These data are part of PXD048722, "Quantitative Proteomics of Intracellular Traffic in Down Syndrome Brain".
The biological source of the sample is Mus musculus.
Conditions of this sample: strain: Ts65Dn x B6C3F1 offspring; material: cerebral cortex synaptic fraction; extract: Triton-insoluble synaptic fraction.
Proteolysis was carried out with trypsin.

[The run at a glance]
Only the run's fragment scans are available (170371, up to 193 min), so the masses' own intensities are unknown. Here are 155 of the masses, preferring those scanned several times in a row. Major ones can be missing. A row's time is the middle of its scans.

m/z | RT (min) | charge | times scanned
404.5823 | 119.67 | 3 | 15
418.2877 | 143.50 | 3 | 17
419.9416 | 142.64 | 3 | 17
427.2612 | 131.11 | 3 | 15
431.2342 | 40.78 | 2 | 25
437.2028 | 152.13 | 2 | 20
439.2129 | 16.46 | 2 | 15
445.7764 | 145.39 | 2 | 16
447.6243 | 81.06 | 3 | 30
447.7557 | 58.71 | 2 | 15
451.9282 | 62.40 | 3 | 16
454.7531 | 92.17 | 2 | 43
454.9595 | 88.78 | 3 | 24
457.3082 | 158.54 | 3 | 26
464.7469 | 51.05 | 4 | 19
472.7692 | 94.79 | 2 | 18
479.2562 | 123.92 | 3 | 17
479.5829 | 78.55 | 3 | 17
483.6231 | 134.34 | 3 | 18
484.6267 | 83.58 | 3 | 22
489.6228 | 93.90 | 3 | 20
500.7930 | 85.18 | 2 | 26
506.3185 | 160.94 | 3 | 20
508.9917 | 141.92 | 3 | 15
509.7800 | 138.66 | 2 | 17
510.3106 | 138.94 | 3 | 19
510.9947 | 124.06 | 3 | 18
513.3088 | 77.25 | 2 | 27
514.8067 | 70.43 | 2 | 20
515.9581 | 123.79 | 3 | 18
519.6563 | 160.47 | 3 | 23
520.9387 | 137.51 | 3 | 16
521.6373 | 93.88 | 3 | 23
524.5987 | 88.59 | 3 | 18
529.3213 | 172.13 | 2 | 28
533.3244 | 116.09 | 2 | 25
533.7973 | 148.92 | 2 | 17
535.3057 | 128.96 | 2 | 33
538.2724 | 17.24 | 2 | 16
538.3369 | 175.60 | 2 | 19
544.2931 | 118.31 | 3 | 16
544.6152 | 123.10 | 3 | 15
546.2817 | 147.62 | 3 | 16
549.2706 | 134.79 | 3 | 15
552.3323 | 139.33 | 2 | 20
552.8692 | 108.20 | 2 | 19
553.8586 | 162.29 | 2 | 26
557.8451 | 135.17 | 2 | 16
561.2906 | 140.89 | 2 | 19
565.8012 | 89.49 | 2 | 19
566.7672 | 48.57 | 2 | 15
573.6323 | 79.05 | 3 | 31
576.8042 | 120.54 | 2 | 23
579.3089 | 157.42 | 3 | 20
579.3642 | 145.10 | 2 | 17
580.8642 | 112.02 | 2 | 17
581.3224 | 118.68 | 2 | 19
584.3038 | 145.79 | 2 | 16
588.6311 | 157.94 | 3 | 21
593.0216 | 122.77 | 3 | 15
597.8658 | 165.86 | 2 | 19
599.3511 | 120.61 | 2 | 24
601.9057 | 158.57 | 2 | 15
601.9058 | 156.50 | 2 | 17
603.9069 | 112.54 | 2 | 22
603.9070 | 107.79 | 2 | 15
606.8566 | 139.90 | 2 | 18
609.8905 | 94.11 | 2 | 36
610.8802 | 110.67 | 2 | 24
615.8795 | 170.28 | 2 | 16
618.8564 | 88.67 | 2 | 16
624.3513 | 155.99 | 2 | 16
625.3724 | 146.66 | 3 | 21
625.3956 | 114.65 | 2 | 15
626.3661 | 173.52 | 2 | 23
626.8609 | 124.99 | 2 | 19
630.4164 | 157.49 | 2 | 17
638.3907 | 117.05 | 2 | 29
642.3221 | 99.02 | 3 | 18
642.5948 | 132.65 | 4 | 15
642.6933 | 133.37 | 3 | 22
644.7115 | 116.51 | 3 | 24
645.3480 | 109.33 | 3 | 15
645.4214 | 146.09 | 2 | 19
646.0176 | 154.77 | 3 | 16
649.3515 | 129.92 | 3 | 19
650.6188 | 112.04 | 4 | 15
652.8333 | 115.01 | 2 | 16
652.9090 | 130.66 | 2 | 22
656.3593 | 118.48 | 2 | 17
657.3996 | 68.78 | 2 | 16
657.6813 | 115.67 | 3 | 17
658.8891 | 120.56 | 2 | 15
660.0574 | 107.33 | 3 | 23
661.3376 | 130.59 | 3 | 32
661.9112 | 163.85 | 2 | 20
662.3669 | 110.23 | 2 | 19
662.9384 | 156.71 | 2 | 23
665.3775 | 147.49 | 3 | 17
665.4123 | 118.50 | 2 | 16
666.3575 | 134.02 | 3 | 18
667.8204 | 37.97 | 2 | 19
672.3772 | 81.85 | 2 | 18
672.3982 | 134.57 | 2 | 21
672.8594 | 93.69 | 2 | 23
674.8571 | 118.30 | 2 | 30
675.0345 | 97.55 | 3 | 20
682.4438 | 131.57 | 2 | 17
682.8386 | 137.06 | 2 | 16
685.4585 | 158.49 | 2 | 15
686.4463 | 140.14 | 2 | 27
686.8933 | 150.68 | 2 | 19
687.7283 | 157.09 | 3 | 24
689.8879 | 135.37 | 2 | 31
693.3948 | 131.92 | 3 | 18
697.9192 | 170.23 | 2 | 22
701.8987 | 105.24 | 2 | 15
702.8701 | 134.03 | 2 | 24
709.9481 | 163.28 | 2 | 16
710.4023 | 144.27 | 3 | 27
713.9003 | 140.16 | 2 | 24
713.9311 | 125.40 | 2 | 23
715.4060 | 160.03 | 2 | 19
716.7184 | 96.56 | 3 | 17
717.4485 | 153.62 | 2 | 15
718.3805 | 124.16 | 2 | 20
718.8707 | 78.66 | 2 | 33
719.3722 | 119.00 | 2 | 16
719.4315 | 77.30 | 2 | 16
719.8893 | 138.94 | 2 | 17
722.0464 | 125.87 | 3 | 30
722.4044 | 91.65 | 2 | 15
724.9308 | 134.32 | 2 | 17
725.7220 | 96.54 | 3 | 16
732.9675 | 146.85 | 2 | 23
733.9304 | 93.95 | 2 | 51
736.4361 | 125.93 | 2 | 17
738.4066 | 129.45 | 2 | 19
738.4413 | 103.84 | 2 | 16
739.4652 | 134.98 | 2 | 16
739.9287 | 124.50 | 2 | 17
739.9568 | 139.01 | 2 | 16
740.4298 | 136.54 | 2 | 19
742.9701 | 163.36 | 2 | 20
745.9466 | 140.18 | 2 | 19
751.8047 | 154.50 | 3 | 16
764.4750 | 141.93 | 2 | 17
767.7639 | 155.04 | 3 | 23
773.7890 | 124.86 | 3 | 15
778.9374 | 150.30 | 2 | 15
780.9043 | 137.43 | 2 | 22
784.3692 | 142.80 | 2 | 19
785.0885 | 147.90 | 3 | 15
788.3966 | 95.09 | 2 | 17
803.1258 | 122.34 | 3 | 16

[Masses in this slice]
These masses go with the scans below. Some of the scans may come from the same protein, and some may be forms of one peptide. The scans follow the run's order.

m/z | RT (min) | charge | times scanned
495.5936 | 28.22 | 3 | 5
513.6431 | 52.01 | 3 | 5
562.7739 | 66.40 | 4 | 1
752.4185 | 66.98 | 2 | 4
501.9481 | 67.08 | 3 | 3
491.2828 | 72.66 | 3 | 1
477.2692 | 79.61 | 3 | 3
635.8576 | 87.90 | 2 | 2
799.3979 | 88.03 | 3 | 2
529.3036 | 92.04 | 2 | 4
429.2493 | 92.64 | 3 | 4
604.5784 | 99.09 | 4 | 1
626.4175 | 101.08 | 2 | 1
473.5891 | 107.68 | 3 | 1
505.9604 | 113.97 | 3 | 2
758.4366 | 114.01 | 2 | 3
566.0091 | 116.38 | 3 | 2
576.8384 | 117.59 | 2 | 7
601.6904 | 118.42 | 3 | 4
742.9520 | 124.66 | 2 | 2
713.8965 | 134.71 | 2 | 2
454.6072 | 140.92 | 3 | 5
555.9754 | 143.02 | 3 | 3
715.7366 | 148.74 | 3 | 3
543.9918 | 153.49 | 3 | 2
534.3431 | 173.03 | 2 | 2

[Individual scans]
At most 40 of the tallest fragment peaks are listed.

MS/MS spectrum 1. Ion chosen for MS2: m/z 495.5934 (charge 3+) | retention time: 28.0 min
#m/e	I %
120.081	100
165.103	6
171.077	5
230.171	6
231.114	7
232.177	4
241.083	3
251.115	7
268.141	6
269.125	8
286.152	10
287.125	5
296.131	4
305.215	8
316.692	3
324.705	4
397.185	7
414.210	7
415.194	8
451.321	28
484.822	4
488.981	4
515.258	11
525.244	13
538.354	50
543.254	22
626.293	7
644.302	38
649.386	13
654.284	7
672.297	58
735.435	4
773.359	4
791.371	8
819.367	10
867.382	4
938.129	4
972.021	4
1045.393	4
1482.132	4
Peptide matches:
- EREQEFQSK(tmtpro) [secure]
Labelled peaks: 120.081 [Imm-F] | 672.297 [b5] | 538.354 [y2] | 644.302 [a5] | 451.321 [y1] | 543.254 [b4] | 649.386 [y3-NH3] | 525.244 [b4-H2O] | 515.258 [a4] | 286.152 [b2] | 819.367 [b6] | 791.371 [a6] | 415.194 [b3] | 269.125 [b2-NH3] | 305.215 [whole tag] | 397.185 [b3-H2O] | 414.210 [REQ internal] | 654.284 [b5-H2O] | 268.141 [b2-H2O] | 324.705 [y3-H2O++]

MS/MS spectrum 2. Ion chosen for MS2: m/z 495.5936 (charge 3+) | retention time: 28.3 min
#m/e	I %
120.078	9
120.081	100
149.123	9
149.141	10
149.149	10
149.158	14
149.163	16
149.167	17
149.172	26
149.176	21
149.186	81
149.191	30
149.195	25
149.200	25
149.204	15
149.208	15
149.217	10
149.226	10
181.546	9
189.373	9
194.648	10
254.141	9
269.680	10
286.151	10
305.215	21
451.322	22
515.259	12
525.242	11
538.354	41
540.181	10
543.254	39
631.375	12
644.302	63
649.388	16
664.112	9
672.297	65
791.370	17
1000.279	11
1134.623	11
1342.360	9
Same precursor as scan 1 and at about the same time. Recurring here: that scan's b2, b4, b5, y1 and y2.
Peptide matches:
- EREQEFQSK(tmtpro) [secure]
Labelled peaks: 120.081 [Imm-F] | 672.297 [b5] | 644.302 [a5] | 538.354 [y2] | 543.254 [b4] | 451.322 [y1] | 305.215 [whole tag] | 649.388 [y3-NH3] | 515.259 [a4] | 525.242 [b4-H2O] | 286.151 [b2] | 269.680 [y2++]

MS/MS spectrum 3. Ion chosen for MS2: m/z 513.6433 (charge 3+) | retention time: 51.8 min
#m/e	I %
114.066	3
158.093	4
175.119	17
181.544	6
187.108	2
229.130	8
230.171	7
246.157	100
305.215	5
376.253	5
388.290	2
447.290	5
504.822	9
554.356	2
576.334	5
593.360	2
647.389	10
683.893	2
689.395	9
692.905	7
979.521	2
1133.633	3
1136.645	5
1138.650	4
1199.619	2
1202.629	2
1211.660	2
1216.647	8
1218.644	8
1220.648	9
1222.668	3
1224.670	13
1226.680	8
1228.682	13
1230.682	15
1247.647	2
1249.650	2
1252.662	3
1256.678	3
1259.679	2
Peptide matches:
- (tmtpro)-AAEK(tmtpro)VADAR [secure]
Labelled peaks: 246.157 [y2] | 175.119 [y1] | 647.389 [b7++] | 504.822 [b4++] | 229.130 [y2-NH3] | 576.334 [b3] | 376.253 [b1] | 305.215 [whole tag] | 447.290 [b2] | 158.093 [y1-NH3] | 554.356 [b5++]

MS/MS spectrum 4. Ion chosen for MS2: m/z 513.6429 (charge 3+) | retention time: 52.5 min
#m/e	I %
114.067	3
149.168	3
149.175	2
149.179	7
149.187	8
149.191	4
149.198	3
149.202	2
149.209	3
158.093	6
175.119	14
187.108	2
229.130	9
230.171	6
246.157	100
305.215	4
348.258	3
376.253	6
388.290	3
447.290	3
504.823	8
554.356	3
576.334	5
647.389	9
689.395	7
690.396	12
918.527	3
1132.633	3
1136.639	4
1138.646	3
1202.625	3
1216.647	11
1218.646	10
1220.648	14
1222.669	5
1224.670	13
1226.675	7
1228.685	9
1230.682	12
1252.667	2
The same precursor as scan 3. Recurring here: that scan's b1, b2, b3, b4++, b5++, b7++, y1 and y2.
Peptide matches:
- (tmtpro)-AAEK(tmtpro)VADAR [secure]
Labelled peaks: 246.157 [y2] | 175.119 [y1] | 647.389 [b7++] | 229.130 [y2-NH3] | 504.823 [b4++] | 158.093 [y1-NH3] | 376.253 [b1] | 576.334 [b3] | 305.215 [whole tag] | 447.290 [b2] | 348.258 [a1] | 554.356 [b5++]

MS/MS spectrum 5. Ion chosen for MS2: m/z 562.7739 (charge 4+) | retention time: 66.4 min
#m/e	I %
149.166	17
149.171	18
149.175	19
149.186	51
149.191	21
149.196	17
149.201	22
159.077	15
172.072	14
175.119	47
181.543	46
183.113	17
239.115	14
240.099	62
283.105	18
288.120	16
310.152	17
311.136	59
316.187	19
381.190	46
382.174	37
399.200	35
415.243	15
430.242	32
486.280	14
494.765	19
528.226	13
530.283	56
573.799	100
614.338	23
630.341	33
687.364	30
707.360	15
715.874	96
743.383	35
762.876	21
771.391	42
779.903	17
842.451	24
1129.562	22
Peptide matches:
- QQAAM(ox)GSQGNLSAEVEQATRR [secure]
Labelled peaks: 573.799 [y10++] | 715.874 [y13++] | 240.099 [b2-NH3] | 311.136 [b3-NH3] | 530.283 [y9++] | 175.119 [y1] | 381.190 [b4-H2O] | 771.391 [y14-NH3++] | 382.174 [b4-NH3] | 399.200 [b4] | 743.383 [y6-NH3] | 630.341 [y11++] | 430.242 [y7++] | 687.364 [y12++] | 842.451 [y7-NH3] | 614.338 [y5-NH3] | 1129.562 [y10-NH3] | 316.187 [y5++] | 494.765 [y8++] | 779.903 [y14++] | 310.152 [b3-H2O] | 288.120 [SAE internal] | 159.077 [SA internal] | 415.243 [y3-NH3] | 707.360 [y13-NH3++] | 172.072 [GN internal] | 239.115 [b2-H2O] | 486.280 [y4-NH3] | 528.226 [b5-H2O]

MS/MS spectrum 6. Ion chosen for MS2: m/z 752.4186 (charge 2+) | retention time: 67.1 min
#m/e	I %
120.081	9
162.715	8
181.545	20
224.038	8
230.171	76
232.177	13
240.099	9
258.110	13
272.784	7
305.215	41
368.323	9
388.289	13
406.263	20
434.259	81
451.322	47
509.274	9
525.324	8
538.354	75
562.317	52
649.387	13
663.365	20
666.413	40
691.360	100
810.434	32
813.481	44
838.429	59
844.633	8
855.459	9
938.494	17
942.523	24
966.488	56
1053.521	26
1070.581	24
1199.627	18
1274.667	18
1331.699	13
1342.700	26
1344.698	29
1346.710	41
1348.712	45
Relative to scan 2, this peptide measures about 19.06 Da heavier. Shared peaks include that scan's y1 and y2. Shifted by that mass: that scan's b4 to 562.317 (b2 here), b5 to 691.360 (b3 here).
Peptide matches:
- (tmtpro)-EQEFQSK(tmtpro) [secure]
Labelled peaks: 691.360 [b3] | 434.259 [b1] | 538.354 [y2] | 838.429 [b4] | 966.488 [b5] | 562.317 [b2] | 451.322 [y1] | 813.481 [y4] | 305.215 [whole tag] | 666.413 [y3] | 810.434 [a4] | 1053.521 [b6] | 942.523 [y5] | 1070.581 [y6] | 406.263 [a1] | 663.365 [a3] | 938.494 [a5] | 258.110 [QE internal] | 649.387 [y3-NH3] | 120.081 [Imm-F] | 240.099 [QE-H2O internal]

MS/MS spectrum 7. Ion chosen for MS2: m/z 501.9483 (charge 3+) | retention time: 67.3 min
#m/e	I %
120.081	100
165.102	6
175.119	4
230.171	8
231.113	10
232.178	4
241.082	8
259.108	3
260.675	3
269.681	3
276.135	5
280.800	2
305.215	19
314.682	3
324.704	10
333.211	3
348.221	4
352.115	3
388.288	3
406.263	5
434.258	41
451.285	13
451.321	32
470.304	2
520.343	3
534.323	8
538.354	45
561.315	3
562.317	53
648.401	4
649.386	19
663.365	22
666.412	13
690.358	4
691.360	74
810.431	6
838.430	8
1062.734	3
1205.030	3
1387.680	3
The same neutral mass as scan 6, at another charge and at about the same time. Shared peaks include that scan's b1, b2, b3, b4, y1, y2 and y3.
Peptide matches:
- (tmtpro)-EQEFQSK(tmtpro) [secure]
Labelled peaks: 120.081 [Imm-F] | 691.360 [b3] | 562.317 [b2] | 538.354 [y2] | 434.258 [b1] | 451.321 [y1] | 663.365 [a3] | 305.215 [whole tag] | 649.386 [y3-NH3] | 666.412 [y3] | 324.704 [y3-H2O++] | 534.323 [a2] | 838.430 [b4] | 810.431 [a4] | 276.135 [FQ internal] | 406.263 [a1] | 648.401 [y3-H2O] | 520.343 [y2-H2O] | 260.675 [y2-H2O++] | 269.681 [y2++]

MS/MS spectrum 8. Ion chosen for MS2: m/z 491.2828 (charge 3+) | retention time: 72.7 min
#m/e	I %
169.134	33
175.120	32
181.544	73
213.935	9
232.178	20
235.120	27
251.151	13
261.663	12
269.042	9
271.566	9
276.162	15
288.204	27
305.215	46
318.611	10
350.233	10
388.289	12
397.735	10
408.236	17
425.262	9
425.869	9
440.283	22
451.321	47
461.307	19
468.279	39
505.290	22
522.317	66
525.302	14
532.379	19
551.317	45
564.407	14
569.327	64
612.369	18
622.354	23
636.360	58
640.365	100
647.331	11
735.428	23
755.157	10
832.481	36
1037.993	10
Peptide matches:
- (tmtpro)-YTAPVNPHLR [secure]
Labelled peaks: 640.365 [b3] | 522.317 [y4] | 569.327 [b2] | 636.360 [y5] | 305.215 [whole tag] | 551.317 [b2-H2O] | 468.279 [b1] | 832.481 [y7] | 175.120 [y1] | 235.120 [PH internal] | 288.204 [y2] | 735.428 [y6] | 622.354 [b3-H2O] | 505.290 [y4-NH3] | 440.283 [a1] | 612.369 [a3] | 408.236 [y3-NH3] | 251.151 [HL internal] | 261.663 [y4++] | 425.262 [y3]

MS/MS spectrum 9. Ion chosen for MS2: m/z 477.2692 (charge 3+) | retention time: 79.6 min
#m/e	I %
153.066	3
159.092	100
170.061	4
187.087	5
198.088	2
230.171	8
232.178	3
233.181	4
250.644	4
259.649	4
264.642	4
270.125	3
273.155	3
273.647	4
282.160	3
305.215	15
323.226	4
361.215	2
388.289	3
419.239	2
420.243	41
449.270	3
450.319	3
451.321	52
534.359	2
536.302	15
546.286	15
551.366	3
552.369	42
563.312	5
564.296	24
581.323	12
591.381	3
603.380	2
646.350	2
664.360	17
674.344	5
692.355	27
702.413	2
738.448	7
Peptide matches: no reliable match

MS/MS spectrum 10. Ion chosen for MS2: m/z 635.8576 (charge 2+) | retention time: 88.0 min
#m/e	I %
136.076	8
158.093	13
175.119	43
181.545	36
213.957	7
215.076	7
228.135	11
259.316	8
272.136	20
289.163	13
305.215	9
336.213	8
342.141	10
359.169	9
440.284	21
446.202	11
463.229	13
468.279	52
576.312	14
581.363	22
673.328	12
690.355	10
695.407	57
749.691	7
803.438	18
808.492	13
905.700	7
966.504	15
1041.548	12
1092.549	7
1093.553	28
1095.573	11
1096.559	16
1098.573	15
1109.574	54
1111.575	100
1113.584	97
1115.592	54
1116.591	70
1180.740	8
Peptide matches:
- (tmtpro)-YINLSSNR [secure]
Labelled peaks: 695.407 [b3] | 468.279 [b1] | 175.119 [y1] | 581.363 [b2] | 440.284 [a1] | 272.136 [y2-NH3] | 803.438 [y7] | 576.312 [y5] | 463.229 [y4] | 808.492 [b4] | 158.093 [y1-NH3] | 289.163 [y2] | 673.328 [y6-NH3] | 446.202 [y4-NH3] | 690.355 [y6] | 305.215 [whole tag] | 359.169 [y3-NH3] | 136.076 [Imm-Y]

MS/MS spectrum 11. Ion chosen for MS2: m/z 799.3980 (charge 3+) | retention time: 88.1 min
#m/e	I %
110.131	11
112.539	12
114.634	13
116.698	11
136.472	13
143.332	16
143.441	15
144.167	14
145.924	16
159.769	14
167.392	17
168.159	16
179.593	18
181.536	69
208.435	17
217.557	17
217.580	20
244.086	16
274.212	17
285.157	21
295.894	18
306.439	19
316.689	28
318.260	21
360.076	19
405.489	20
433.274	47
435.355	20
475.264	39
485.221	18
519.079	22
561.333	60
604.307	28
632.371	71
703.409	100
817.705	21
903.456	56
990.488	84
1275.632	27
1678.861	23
Peptide matches:
- (tmtpro)-QQAAM(ox)GSQGNLSAEVEQATR [probable]
Labelled peaks: 703.409 [b4] | 990.488 [y9] | 632.371 [b3] | 561.333 [b2] | 903.456 [y8] | 433.274 [b1] | 475.264 [y4] | 604.307 [y5] | 285.157 [GNL internal]

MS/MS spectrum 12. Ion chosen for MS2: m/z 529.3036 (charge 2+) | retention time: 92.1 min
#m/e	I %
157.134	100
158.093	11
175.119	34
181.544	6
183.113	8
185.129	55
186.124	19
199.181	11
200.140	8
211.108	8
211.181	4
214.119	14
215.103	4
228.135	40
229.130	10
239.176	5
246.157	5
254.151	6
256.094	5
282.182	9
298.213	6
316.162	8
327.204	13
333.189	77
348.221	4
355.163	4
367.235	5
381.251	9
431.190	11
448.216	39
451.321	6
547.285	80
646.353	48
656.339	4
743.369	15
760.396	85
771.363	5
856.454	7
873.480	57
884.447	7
Peptide matches:
- ALLNVVDSAR [secure]
Labelled peaks: 157.134 [a2] | 760.396 [y7] | 547.285 [y5] | 333.189 [y3] | 873.480 [y8] | 185.129 [b2] | 646.353 [y6] | 228.135 [LN internal] | 448.216 [y4] | 175.119 [y1] | 186.124 [NV-CO internal] | 743.369 [y7-NH3] | 214.119 [NV internal] | 327.204 [LNV internal] | 158.093 [y1-NH3] | 431.190 [y4-NH3] | 229.130 [y2-NH3] | 316.162 [y3-NH3] | 200.140 [LN-CO internal] | 856.454 [y8-NH3] | 298.213 [b3] | 246.157 [y2] | 215.103 [VD internal]

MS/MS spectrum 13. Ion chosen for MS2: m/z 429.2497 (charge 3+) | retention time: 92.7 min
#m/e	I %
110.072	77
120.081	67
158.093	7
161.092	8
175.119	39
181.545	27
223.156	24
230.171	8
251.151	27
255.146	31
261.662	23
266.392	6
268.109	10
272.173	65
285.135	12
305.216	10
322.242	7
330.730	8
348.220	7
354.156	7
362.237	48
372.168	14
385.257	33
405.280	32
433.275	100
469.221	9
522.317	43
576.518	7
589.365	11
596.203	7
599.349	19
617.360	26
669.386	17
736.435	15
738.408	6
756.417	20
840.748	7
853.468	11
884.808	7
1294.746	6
Peptide matches:
- (tmtpro)-GAPSFHLPR [secure]
Labelled peaks: 433.275 [b2] | 110.072 [Imm-H] | 120.081 [Imm-F] | 272.173 [y2] | 362.237 [b1] | 522.317 [y4] | 175.119 [y1] | 385.257 [y3] | 405.280 [a2] | 255.146 [y2-NH3] | 251.151 [HL internal] | 617.360 [b4] | 223.156 [HL-CO internal] | 261.662 [y4++] | 756.417 [y6] | 599.349 [b4-H2O] | 669.386 [y5] | 372.168 [SFH internal] | 285.135 [FH internal] | 853.468 [y7] | 589.365 [a4] | 305.216 [whole tag] | 469.221 [PSFH internal] | 354.156 [SFH-H2O internal] | 158.093 [y1-NH3] | 738.408 [y6-H2O]

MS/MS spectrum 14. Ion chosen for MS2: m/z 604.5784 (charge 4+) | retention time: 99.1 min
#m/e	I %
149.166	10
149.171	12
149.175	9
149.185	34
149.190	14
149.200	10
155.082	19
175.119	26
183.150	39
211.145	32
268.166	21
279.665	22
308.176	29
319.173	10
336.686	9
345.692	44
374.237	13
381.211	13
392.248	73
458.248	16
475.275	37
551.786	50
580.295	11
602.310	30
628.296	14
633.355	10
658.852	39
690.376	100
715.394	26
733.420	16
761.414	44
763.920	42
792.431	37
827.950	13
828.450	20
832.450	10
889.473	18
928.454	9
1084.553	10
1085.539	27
Peptide matches:
- (tmtpro)-SPSGGAAGPLLTPSQSLDGSRR [secure]
Labelled peaks: 690.376 [b5] | 392.248 [b1] | 551.786 [y10++] | 761.414 [b6] | 763.920 [y14++] | 183.150 [PL-CO internal] | 658.852 [y12++] | 475.275 [y4] | 792.431 [y15++] | 211.145 [PL internal] | 602.310 [y11++] | 1085.539 [y10-NH3] | 175.119 [y1] | 715.394 [y13++] | 268.166 [GPL internal] | 828.450 [y16++ isotope] | 155.082 [GP internal] | 889.473 [b8] | 733.420 [a6] | 458.248 [y4-NH3] | 628.296 [PSQSLD internal] | 827.950 [y16++] | 832.450 [b7] | 1084.553 [y10-H2O] | 633.355 [b4]

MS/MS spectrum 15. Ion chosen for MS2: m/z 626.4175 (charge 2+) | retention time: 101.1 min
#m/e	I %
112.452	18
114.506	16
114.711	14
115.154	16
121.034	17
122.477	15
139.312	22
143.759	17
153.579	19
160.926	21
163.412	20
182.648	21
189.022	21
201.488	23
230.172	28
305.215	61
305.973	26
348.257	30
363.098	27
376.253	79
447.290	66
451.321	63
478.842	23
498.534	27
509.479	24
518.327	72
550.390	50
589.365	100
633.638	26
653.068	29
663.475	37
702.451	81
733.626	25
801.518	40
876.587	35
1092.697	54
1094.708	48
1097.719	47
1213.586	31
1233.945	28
Peptide matches:
- (tmtpro)-AAAALVK(tmtpro) [secure]
Labelled peaks: 589.365 [b4] | 702.451 [b5] | 376.253 [b1] | 518.327 [b3] | 447.290 [b2] | 451.321 [y1] | 305.215 [whole tag] | 550.390 [y2] | 801.518 [b6] | 663.475 [y3] | 876.587 [y6] | 348.257 [a1]

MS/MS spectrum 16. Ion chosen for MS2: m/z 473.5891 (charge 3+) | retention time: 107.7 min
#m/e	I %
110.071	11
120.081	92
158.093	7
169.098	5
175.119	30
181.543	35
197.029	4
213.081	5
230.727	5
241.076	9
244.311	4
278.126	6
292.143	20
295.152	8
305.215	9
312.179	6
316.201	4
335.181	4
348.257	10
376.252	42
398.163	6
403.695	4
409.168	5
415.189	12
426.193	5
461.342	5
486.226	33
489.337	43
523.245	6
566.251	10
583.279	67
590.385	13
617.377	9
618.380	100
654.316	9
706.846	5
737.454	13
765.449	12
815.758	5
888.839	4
Peptide matches:
- (tmtpro)-ALEFAPACHR [secure]
Labelled peaks: 618.380 [b3] | 120.081 [Imm-F] | 583.279 [y5] | 489.337 [b2] | 376.252 [b1] | 486.226 [y4] | 175.119 [y1] | 292.143 [y5++] | 590.385 [a3] | 737.454 [a4] | 765.449 [b4] | 415.189 [y3] | 110.071 [Imm-H] | 566.251 [y5-NH3] | 348.257 [a1] | 654.316 [y6] | 305.215 [whole tag] | 241.076 [CH internal] | 295.152 [y2-NH3] | 158.093 [y1-NH3] | 398.163 [y3-NH3] | 312.179 [y2] | 461.342 [a2] | 213.081 [CH-CO internal] | 169.098 [AP internal] | 409.168 [PACH internal]

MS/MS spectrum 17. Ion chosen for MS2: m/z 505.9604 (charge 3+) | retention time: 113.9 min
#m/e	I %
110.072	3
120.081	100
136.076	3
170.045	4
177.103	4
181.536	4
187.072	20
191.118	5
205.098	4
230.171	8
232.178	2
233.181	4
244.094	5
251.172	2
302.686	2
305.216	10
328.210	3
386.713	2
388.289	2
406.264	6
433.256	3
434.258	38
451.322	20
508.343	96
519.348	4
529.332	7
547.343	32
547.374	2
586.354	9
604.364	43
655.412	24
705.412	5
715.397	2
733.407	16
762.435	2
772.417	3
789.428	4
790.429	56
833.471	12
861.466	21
Peptide matches:
- (tmtpro)-ELGEGAFGK(tmtpro) [secure]
Labelled peaks: 120.081 [Imm-F] | 508.343 [y2] | 790.429 [b5] | 604.364 [b3] | 434.258 [b1] | 547.343 [b2] | 655.412 [y3] | 861.466 [b6] | 451.322 [y1] | 187.072 [GE internal] | 733.407 [b4] | 833.471 [a6] | 305.216 [whole tag] | 586.354 [b3-H2O] | 529.332 [b2-H2O] | 406.264 [a1] | 244.094 [GEG internal] | 705.412 [a4] | 177.103 [FG-CO internal] | 519.348 [a2] | 205.098 [FG internal] | 328.210 [y3++] | 772.417 [b5-H2O] | 715.397 [b4-H2O] | 762.435 [a5]

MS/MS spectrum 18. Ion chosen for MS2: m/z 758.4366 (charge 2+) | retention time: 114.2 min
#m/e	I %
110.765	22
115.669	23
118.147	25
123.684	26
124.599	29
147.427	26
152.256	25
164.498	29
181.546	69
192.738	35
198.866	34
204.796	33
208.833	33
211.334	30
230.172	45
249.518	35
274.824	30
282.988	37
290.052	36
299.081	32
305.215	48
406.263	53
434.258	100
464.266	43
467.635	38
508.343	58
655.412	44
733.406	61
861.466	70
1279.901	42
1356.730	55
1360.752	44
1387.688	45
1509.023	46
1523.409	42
The same neutral mass as scan 17, at another charge and at about the same time. The peaks in common include scan 17's b1, b4, b6, y2 and y3.
Peptide matches:
- (tmtpro)-ELGEGAFGK(tmtpro) [secure]
Labelled peaks: 434.258 [b1] | 861.466 [b6] | 733.406 [b4] | 508.343 [y2] | 406.263 [a1] | 305.215 [whole tag] | 655.412 [y3]

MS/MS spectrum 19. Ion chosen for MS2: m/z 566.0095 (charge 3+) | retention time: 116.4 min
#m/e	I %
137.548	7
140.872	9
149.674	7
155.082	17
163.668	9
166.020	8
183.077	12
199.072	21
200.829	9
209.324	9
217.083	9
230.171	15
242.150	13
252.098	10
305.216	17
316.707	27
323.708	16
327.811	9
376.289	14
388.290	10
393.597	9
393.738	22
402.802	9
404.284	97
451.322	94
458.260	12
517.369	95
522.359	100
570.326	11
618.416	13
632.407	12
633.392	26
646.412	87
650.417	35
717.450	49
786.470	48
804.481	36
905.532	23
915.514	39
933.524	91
Peptide matches:
- (tmtpro)-VIEASEIQAK(tmtpro) [secure]
Labelled peaks: 522.359 [y2] | 404.284 [b1] | 517.369 [b2] | 451.322 [y1] | 933.524 [b6] | 646.412 [b3] | 717.450 [b4] | 786.470 [b5-H2O] | 915.514 [b6-H2O] | 804.481 [b5] | 650.417 [y3] | 633.392 [y3-NH3] | 905.532 [a6] | 199.072 [SE-H2O internal] | 305.216 [whole tag] | 376.289 [a1] | 242.150 [IQ internal] | 618.416 [a3] | 632.407 [y3-H2O] | 217.083 [SE internal]

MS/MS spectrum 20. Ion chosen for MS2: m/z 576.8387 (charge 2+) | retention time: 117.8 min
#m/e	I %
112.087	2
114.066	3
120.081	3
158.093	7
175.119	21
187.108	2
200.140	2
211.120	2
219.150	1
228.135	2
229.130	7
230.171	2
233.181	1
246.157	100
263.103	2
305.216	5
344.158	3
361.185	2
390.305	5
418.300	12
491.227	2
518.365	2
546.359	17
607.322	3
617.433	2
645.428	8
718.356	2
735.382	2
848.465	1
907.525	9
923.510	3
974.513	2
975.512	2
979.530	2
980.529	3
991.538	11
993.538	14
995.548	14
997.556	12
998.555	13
Peptide matches:
- (tmtpro)-LQVFDAR [secure]
Labelled peaks: 246.157 [y2] | 175.119 [y1] | 546.359 [b2] | 418.300 [b1] | 907.525 [b5] | 645.428 [b3] | 229.130 [y2-NH3] | 158.093 [y1-NH3] | 390.305 [a1] | 305.216 [whole tag] | 344.158 [y3-NH3] | 607.322 [y5] | 120.081 [Imm-F] | 263.103 [FD internal] | 361.185 [y3] | 228.135 [QV internal] | 617.433 [a3] | 491.227 [y4-NH3] | 112.087 [Imm-R-NH3] | 200.140 [QV-CO internal] | 518.365 [a2] | 735.382 [y6] | 718.356 [y6-NH3]

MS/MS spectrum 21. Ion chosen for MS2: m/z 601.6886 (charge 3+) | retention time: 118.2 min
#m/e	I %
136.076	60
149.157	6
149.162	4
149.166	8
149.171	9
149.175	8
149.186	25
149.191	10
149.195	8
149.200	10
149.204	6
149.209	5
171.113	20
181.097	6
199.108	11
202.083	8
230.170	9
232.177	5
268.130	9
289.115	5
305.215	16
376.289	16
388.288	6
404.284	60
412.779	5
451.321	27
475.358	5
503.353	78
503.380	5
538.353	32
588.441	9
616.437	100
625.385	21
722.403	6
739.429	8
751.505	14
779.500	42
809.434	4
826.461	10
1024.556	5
Peptide matches:
- (tmtpro)-VVLYPTSNSSK(tmtpro) [secure]
Labelled peaks: 616.437 [b3] | 503.353 [b2] | 136.076 [Imm-Y] | 404.284 [b1] | 779.500 [b4] | 538.353 [y2] | 451.321 [y1] | 625.385 [y3] | 171.113 [PT-CO internal] | 376.289 [a1] | 305.215 [whole tag] | 751.505 [a4] | 199.108 [PT internal] | 826.461 [y5] | 588.441 [a3] | 202.083 [SN internal] | 739.429 [y4] | 181.097 [PT-H2O internal] | 722.403 [y4-NH3] | 475.358 [a2] | 289.115 [SNS internal] | 1024.556 [y7] | 809.434 [y5-NH3]

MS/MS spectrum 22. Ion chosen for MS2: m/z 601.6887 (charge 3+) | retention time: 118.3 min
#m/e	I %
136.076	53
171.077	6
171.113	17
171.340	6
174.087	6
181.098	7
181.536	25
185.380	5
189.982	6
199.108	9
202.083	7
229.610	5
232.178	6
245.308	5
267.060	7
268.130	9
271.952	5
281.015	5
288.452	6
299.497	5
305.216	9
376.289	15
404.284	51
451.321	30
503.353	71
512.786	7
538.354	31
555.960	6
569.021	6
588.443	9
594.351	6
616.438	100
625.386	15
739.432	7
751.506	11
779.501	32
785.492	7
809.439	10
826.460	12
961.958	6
The same precursor as scan 21 and at about the same time. Shared peaks include scan 21's b2, b3, b4, y1, y2, y3, y4 and y5.
Peptide matches:
- (tmtpro)-VVLYPTSNSSK(tmtpro) [secure]
Labelled peaks: 616.438 [b3] | 503.353 [b2] | 136.076 [Imm-Y] | 404.284 [b1] | 779.501 [b4] | 538.354 [y2] | 451.321 [y1] | 171.113 [PT-CO internal] | 376.289 [a1] | 625.386 [y3] | 826.460 [y5] | 751.506 [a4] | 809.439 [y5-NH3] | 199.108 [PT internal] | 305.216 [whole tag] | 588.443 [a3] | 739.432 [y4] | 202.083 [SN internal] | 181.098 [PT-H2O internal] | 512.786 [y7++] | 174.087 [SN-CO internal]

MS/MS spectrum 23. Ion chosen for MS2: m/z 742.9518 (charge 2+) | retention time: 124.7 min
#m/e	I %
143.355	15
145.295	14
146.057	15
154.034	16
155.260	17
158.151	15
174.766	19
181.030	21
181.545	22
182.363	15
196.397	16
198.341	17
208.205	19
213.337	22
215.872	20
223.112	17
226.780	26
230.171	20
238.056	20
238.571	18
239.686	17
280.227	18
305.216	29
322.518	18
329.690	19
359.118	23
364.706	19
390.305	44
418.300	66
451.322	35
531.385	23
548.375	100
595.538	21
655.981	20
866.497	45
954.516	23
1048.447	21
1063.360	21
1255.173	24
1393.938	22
Peptide matches:
- (tmtpro)-LLYGDAPK(tmtpro) [secure]
Labelled peaks: 548.375 [y2] | 418.300 [b1] | 866.497 [b5] | 390.305 [a1] | 451.322 [y1] | 305.216 [whole tag] | 954.516 [y6] | 531.385 [b2]

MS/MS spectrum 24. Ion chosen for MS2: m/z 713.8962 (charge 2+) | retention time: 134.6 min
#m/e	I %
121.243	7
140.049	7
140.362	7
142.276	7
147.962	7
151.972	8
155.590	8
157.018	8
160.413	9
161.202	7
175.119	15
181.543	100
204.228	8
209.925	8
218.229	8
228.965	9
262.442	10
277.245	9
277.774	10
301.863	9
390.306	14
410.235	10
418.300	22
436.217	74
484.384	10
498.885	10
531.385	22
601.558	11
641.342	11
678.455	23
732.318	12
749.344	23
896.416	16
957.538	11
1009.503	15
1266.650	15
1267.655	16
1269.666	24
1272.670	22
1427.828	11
Peptide matches:
- (tmtpro)-LLDPDPEPAR [probable]
Labelled peaks: 418.300 [b1] | 531.385 [b2] | 896.416 [y8] | 175.119 [y1] | 1009.503 [y9] | 390.306 [a1]

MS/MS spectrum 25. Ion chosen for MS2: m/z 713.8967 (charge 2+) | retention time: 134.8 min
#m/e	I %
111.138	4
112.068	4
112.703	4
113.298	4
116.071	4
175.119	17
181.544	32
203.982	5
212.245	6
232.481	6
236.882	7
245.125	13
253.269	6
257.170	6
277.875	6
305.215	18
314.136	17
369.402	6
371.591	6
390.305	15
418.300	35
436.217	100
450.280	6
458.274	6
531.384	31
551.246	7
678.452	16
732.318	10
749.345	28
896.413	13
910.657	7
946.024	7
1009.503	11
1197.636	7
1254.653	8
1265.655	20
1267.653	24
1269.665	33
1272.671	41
The same precursor as scan 24 and at about the same time. Shared peaks include scan 24's b1, b2, y1, y8 and y9.
Peptide matches:
- (tmtpro)-LLDPDPEPAR [favoured]
Labelled peaks: 418.300 [b1] | 531.384 [b2] | 305.215 [whole tag] | 175.119 [y1] | 390.305 [a1] | 896.413 [y8] | 1009.503 [y9]

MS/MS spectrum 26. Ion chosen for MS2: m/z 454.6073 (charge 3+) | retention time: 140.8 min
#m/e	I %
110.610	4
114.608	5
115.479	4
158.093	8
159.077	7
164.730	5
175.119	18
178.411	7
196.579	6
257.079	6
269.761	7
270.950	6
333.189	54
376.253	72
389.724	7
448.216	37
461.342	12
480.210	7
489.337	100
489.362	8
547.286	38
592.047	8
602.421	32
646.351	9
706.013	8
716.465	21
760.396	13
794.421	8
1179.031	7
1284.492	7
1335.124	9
Relative to scan 12, the neutral mass is about 304.21 Da heavier. Recurring here: that scan's y1, y3, y4, y5, y6 and y7. Moved by the same mass: scan 12's b2 to 489.337, b3 to 602.421.
Peptide matches:
- (tmtpro)-ALLNVVDSAR [secure]
Labelled peaks: 489.337 [b2] | 376.253 [b1] | 333.189 [y3] | 547.286 [y5] | 448.216 [y4] | 602.421 [b3] | 716.465 [b4] | 175.119 [y1] | 760.396 [y7] | 461.342 [a2] | 646.351 [y6] | 158.093 [y1-NH3] | 159.077 [SA internal]

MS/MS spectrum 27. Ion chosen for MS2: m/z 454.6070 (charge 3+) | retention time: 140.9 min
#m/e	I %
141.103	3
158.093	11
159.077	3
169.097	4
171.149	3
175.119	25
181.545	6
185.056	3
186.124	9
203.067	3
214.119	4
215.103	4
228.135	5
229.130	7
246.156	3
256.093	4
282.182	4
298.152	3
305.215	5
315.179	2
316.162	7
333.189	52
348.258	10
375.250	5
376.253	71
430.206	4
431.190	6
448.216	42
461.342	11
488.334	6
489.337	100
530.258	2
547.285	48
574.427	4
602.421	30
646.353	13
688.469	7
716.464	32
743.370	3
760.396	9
The same precursor as scan 26 and at about the same time. Shared peaks include that scan's b3, b4, y1, y3, y4, y5, y6 and y7.
Peptide matches:
- (tmtpro)-ALLNVVDSAR [secure]
Labelled peaks: 489.337 [b2] | 376.253 [b1] | 333.189 [y3] | 547.285 [y5] | 448.216 [y4] | 716.464 [b4] | 602.421 [b3] | 175.119 [y1] | 646.353 [y6] | 461.342 [a2] | 158.093 [y1-NH3] | 348.258 [a1] | 760.396 [y7] | 186.124 [NV-CO internal] | 229.130 [y2-NH3] | 688.469 [a4] | 316.162 [y3-NH3] | 431.190 [y4-NH3] | 305.215 [whole tag] | 228.135 [LN internal] | 215.103 [VD internal] | 214.119 [NV internal] | 430.206 [y4-H2O] | 574.427 [a3] | 159.077 [SA internal] | 185.056 [DS-H2O internal] | 246.156 [y2] | 203.067 [DS internal] | 743.370 [y7-NH3] | 315.179 [y3-H2O] | 530.258 [y5-NH3]

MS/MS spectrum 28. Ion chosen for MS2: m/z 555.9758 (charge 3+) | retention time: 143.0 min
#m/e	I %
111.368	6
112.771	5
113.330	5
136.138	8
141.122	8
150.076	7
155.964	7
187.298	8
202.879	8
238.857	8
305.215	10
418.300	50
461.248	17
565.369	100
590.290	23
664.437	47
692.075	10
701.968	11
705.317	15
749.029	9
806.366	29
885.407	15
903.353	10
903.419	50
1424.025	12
Peptide matches:
- (tmtpro)-LFVVPTDESQAR [secure]
Labelled peaks: 565.369 [b2] | 903.419 [y8] | 418.300 [b1] | 664.437 [b3] | 806.366 [y7] | 590.290 [y5] | 461.248 [y4] | 705.317 [y6] | 885.407 [y8-H2O] | 305.215 [whole tag]

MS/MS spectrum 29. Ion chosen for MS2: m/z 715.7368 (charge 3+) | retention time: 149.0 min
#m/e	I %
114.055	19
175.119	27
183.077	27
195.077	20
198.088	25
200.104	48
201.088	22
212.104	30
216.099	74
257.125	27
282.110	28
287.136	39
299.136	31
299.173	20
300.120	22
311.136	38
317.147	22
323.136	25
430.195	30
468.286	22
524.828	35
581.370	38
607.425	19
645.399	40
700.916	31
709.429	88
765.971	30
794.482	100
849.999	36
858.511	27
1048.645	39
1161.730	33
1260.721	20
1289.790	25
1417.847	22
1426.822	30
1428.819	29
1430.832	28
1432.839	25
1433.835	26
Peptide matches:
- (ac)-ASQTQGIQQLLQAEK(tmtpro)R [secure]
Labelled peaks: 794.482 [y11++] | 709.429 [y9++] | 216.099 [SQ internal] | 200.104 [QA internal] | 645.399 [y8++] | 287.136 [TQG internal] | 1048.645 [y6] | 311.136 [b3-H2O] | 581.370 [y7++] | 849.999 [y12-NH3++] | 524.828 [y6++] | 1161.730 [y7] | 299.136 [SQT-H2O internal] | 700.916 [y9-NH3++] | 430.195 [b4] | 765.971 [y10++] | 183.077 [b2-H2O] | 257.125 [QQ internal] | 858.511 [y12++] | 175.119 [y1] | 1289.790 [y8] | 198.088 [SQ-H2O internal] | 1417.847 [y9] | 468.286 [y5++] | 317.147 [SQT internal] | 201.088 [b2] | 299.173 [QGI internal] | 114.055 [b1] | 607.425 [y2]

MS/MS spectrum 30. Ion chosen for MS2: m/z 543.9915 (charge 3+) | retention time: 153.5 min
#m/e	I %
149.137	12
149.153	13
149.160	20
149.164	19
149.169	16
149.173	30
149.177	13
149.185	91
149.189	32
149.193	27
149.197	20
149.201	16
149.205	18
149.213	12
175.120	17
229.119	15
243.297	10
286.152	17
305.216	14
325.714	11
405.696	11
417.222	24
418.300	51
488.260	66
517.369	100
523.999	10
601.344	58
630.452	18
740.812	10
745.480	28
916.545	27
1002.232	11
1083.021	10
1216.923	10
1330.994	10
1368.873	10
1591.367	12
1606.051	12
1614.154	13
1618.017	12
Peptide matches:
- (tmtpro)-LVLDGNLLANQR [secure]
Labelled peaks: 517.369 [b2] | 488.260 [y4] | 601.344 [y5] | 418.300 [b1] | 745.480 [b4] | 916.545 [b6] | 417.222 [y3] | 630.452 [b3] | 286.152 [y2-NH3] | 175.120 [y1] | 229.119 [LD internal] | 305.216 [whole tag]

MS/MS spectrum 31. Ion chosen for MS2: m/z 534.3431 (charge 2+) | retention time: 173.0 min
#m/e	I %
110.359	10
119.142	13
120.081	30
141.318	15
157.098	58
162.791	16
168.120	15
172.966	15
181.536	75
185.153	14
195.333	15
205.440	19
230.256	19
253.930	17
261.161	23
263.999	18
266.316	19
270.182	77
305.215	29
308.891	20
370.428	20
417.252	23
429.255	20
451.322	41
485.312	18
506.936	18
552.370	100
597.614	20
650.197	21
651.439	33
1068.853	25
Peptide matches:
- GVLFVTK(tmtpro) [secure]
Labelled peaks: 552.370 [y2] | 270.182 [b3] | 157.098 [b2] | 451.322 [y1] | 651.439 [y3] | 120.081 [Imm-F] | 305.215 [whole tag] | 417.252 [b4] | 261.161 [LF internal]

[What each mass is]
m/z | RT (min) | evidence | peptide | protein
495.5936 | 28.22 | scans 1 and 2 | EREQEFQSK(tmtpro) | Atp6v1g2
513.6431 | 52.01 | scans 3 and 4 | (tmtpro)-AAEK(tmtpro)VADAR | Atp6v1g2
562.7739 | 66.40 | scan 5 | QQAAM(ox)GSQGNLSAEVEQATRR | Atp6v1g2
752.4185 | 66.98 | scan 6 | (tmtpro)-EQEFQSK(tmtpro) | Atp6v1g2
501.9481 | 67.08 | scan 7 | (tmtpro)-EQEFQSK(tmtpro) | Atp6v1g2
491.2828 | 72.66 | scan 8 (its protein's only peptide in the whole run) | (tmtpro)-YTAPVNPHLR | Mdga2 (rests on one peptide)
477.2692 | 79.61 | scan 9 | unknown | -
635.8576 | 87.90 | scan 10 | (tmtpro)-YINLSSNR | Ntrk3
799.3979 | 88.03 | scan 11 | (tmtpro)-QQAAM(ox)GSQGNLSAEVEQATR | Atp6v1g2
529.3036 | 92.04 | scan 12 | ALLNVVDSAR | Pld3
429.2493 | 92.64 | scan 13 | (tmtpro)-GAPSFHLPR | Nos1
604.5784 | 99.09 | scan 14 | (tmtpro)-SPSGGAAGPLLTPSQSLDGSRR | Kctd12
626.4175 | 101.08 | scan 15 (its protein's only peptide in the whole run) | (tmtpro)-AAAALVK(tmtpro) | Rhbdf1 (rests on one peptide)
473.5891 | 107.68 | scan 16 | (tmtpro)-ALEFAPACHR | Dnajc7
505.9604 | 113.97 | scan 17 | (tmtpro)-ELGEGAFGK(tmtpro) | Ntrk3 (or a close relative)
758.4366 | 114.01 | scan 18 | (tmtpro)-ELGEGAFGK(tmtpro) | Ntrk3 (or a close relative)
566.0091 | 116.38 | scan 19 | (tmtpro)-VIEASEIQAK(tmtpro) | Selenbp2 (or a close relative)
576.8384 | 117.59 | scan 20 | (tmtpro)-LQVFDAR | Nos1 (or a close relative)
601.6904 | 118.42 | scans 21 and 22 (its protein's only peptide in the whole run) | (tmtpro)-VVLYPTSNSSK(tmtpro) | Cadps2 (rests on one peptide)
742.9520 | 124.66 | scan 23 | (tmtpro)-LLYGDAPK(tmtpro) | Rasgrf1
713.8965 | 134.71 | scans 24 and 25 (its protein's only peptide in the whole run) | (tmtpro)-LLDPDPEPAR | Lrrc37a (rests on one peptide)
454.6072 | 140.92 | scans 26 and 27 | (tmtpro)-ALLNVVDSAR | Pld3
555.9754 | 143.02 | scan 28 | (tmtpro)-LFVVPTDESQAR | Pld3
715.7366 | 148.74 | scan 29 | (ac)-ASQTQGIQQLLQAEK(tmtpro)R | Atp6v1g2
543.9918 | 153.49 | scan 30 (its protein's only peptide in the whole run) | (tmtpro)-LVLDGNLLANQR | Flrt1 (rests on one peptide)
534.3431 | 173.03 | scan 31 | GVLFVTK(tmtpro) | Vps13a

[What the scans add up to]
- Scans 1, 2, 3, 4, 5, 6, 7, 11 and 29: 6 peptides of V-type proton ATPase subunit G 2 (Atp6v1g2, Q9WTT4). These scans cover residues 2-26 and 50-79 of its 118 residues.
- Scans 10, 17 and 18: 2 peptides of NT-3 growth factor receptor (Ntrk3, Q6VNS1). These scans cover residues 131-138 and 543-551 of its 825 residues. 1 of the peptides could also come from a close relative.
- Scans 12, 26, 27 and 28: 2 peptides of 5'-3' exonuclease PLD3 (Pld3, O35405). These scans cover residues 308-317 and 395-406 of its 488 residues.
- Scans 13 and 20: 2 peptides of Nitric oxide synthase 1 (Nos1, Q9Z0J4). These scans cover residues 424-430 and 1230-1238 of its 1429 residues. 1 of the peptides could also come from a close relative.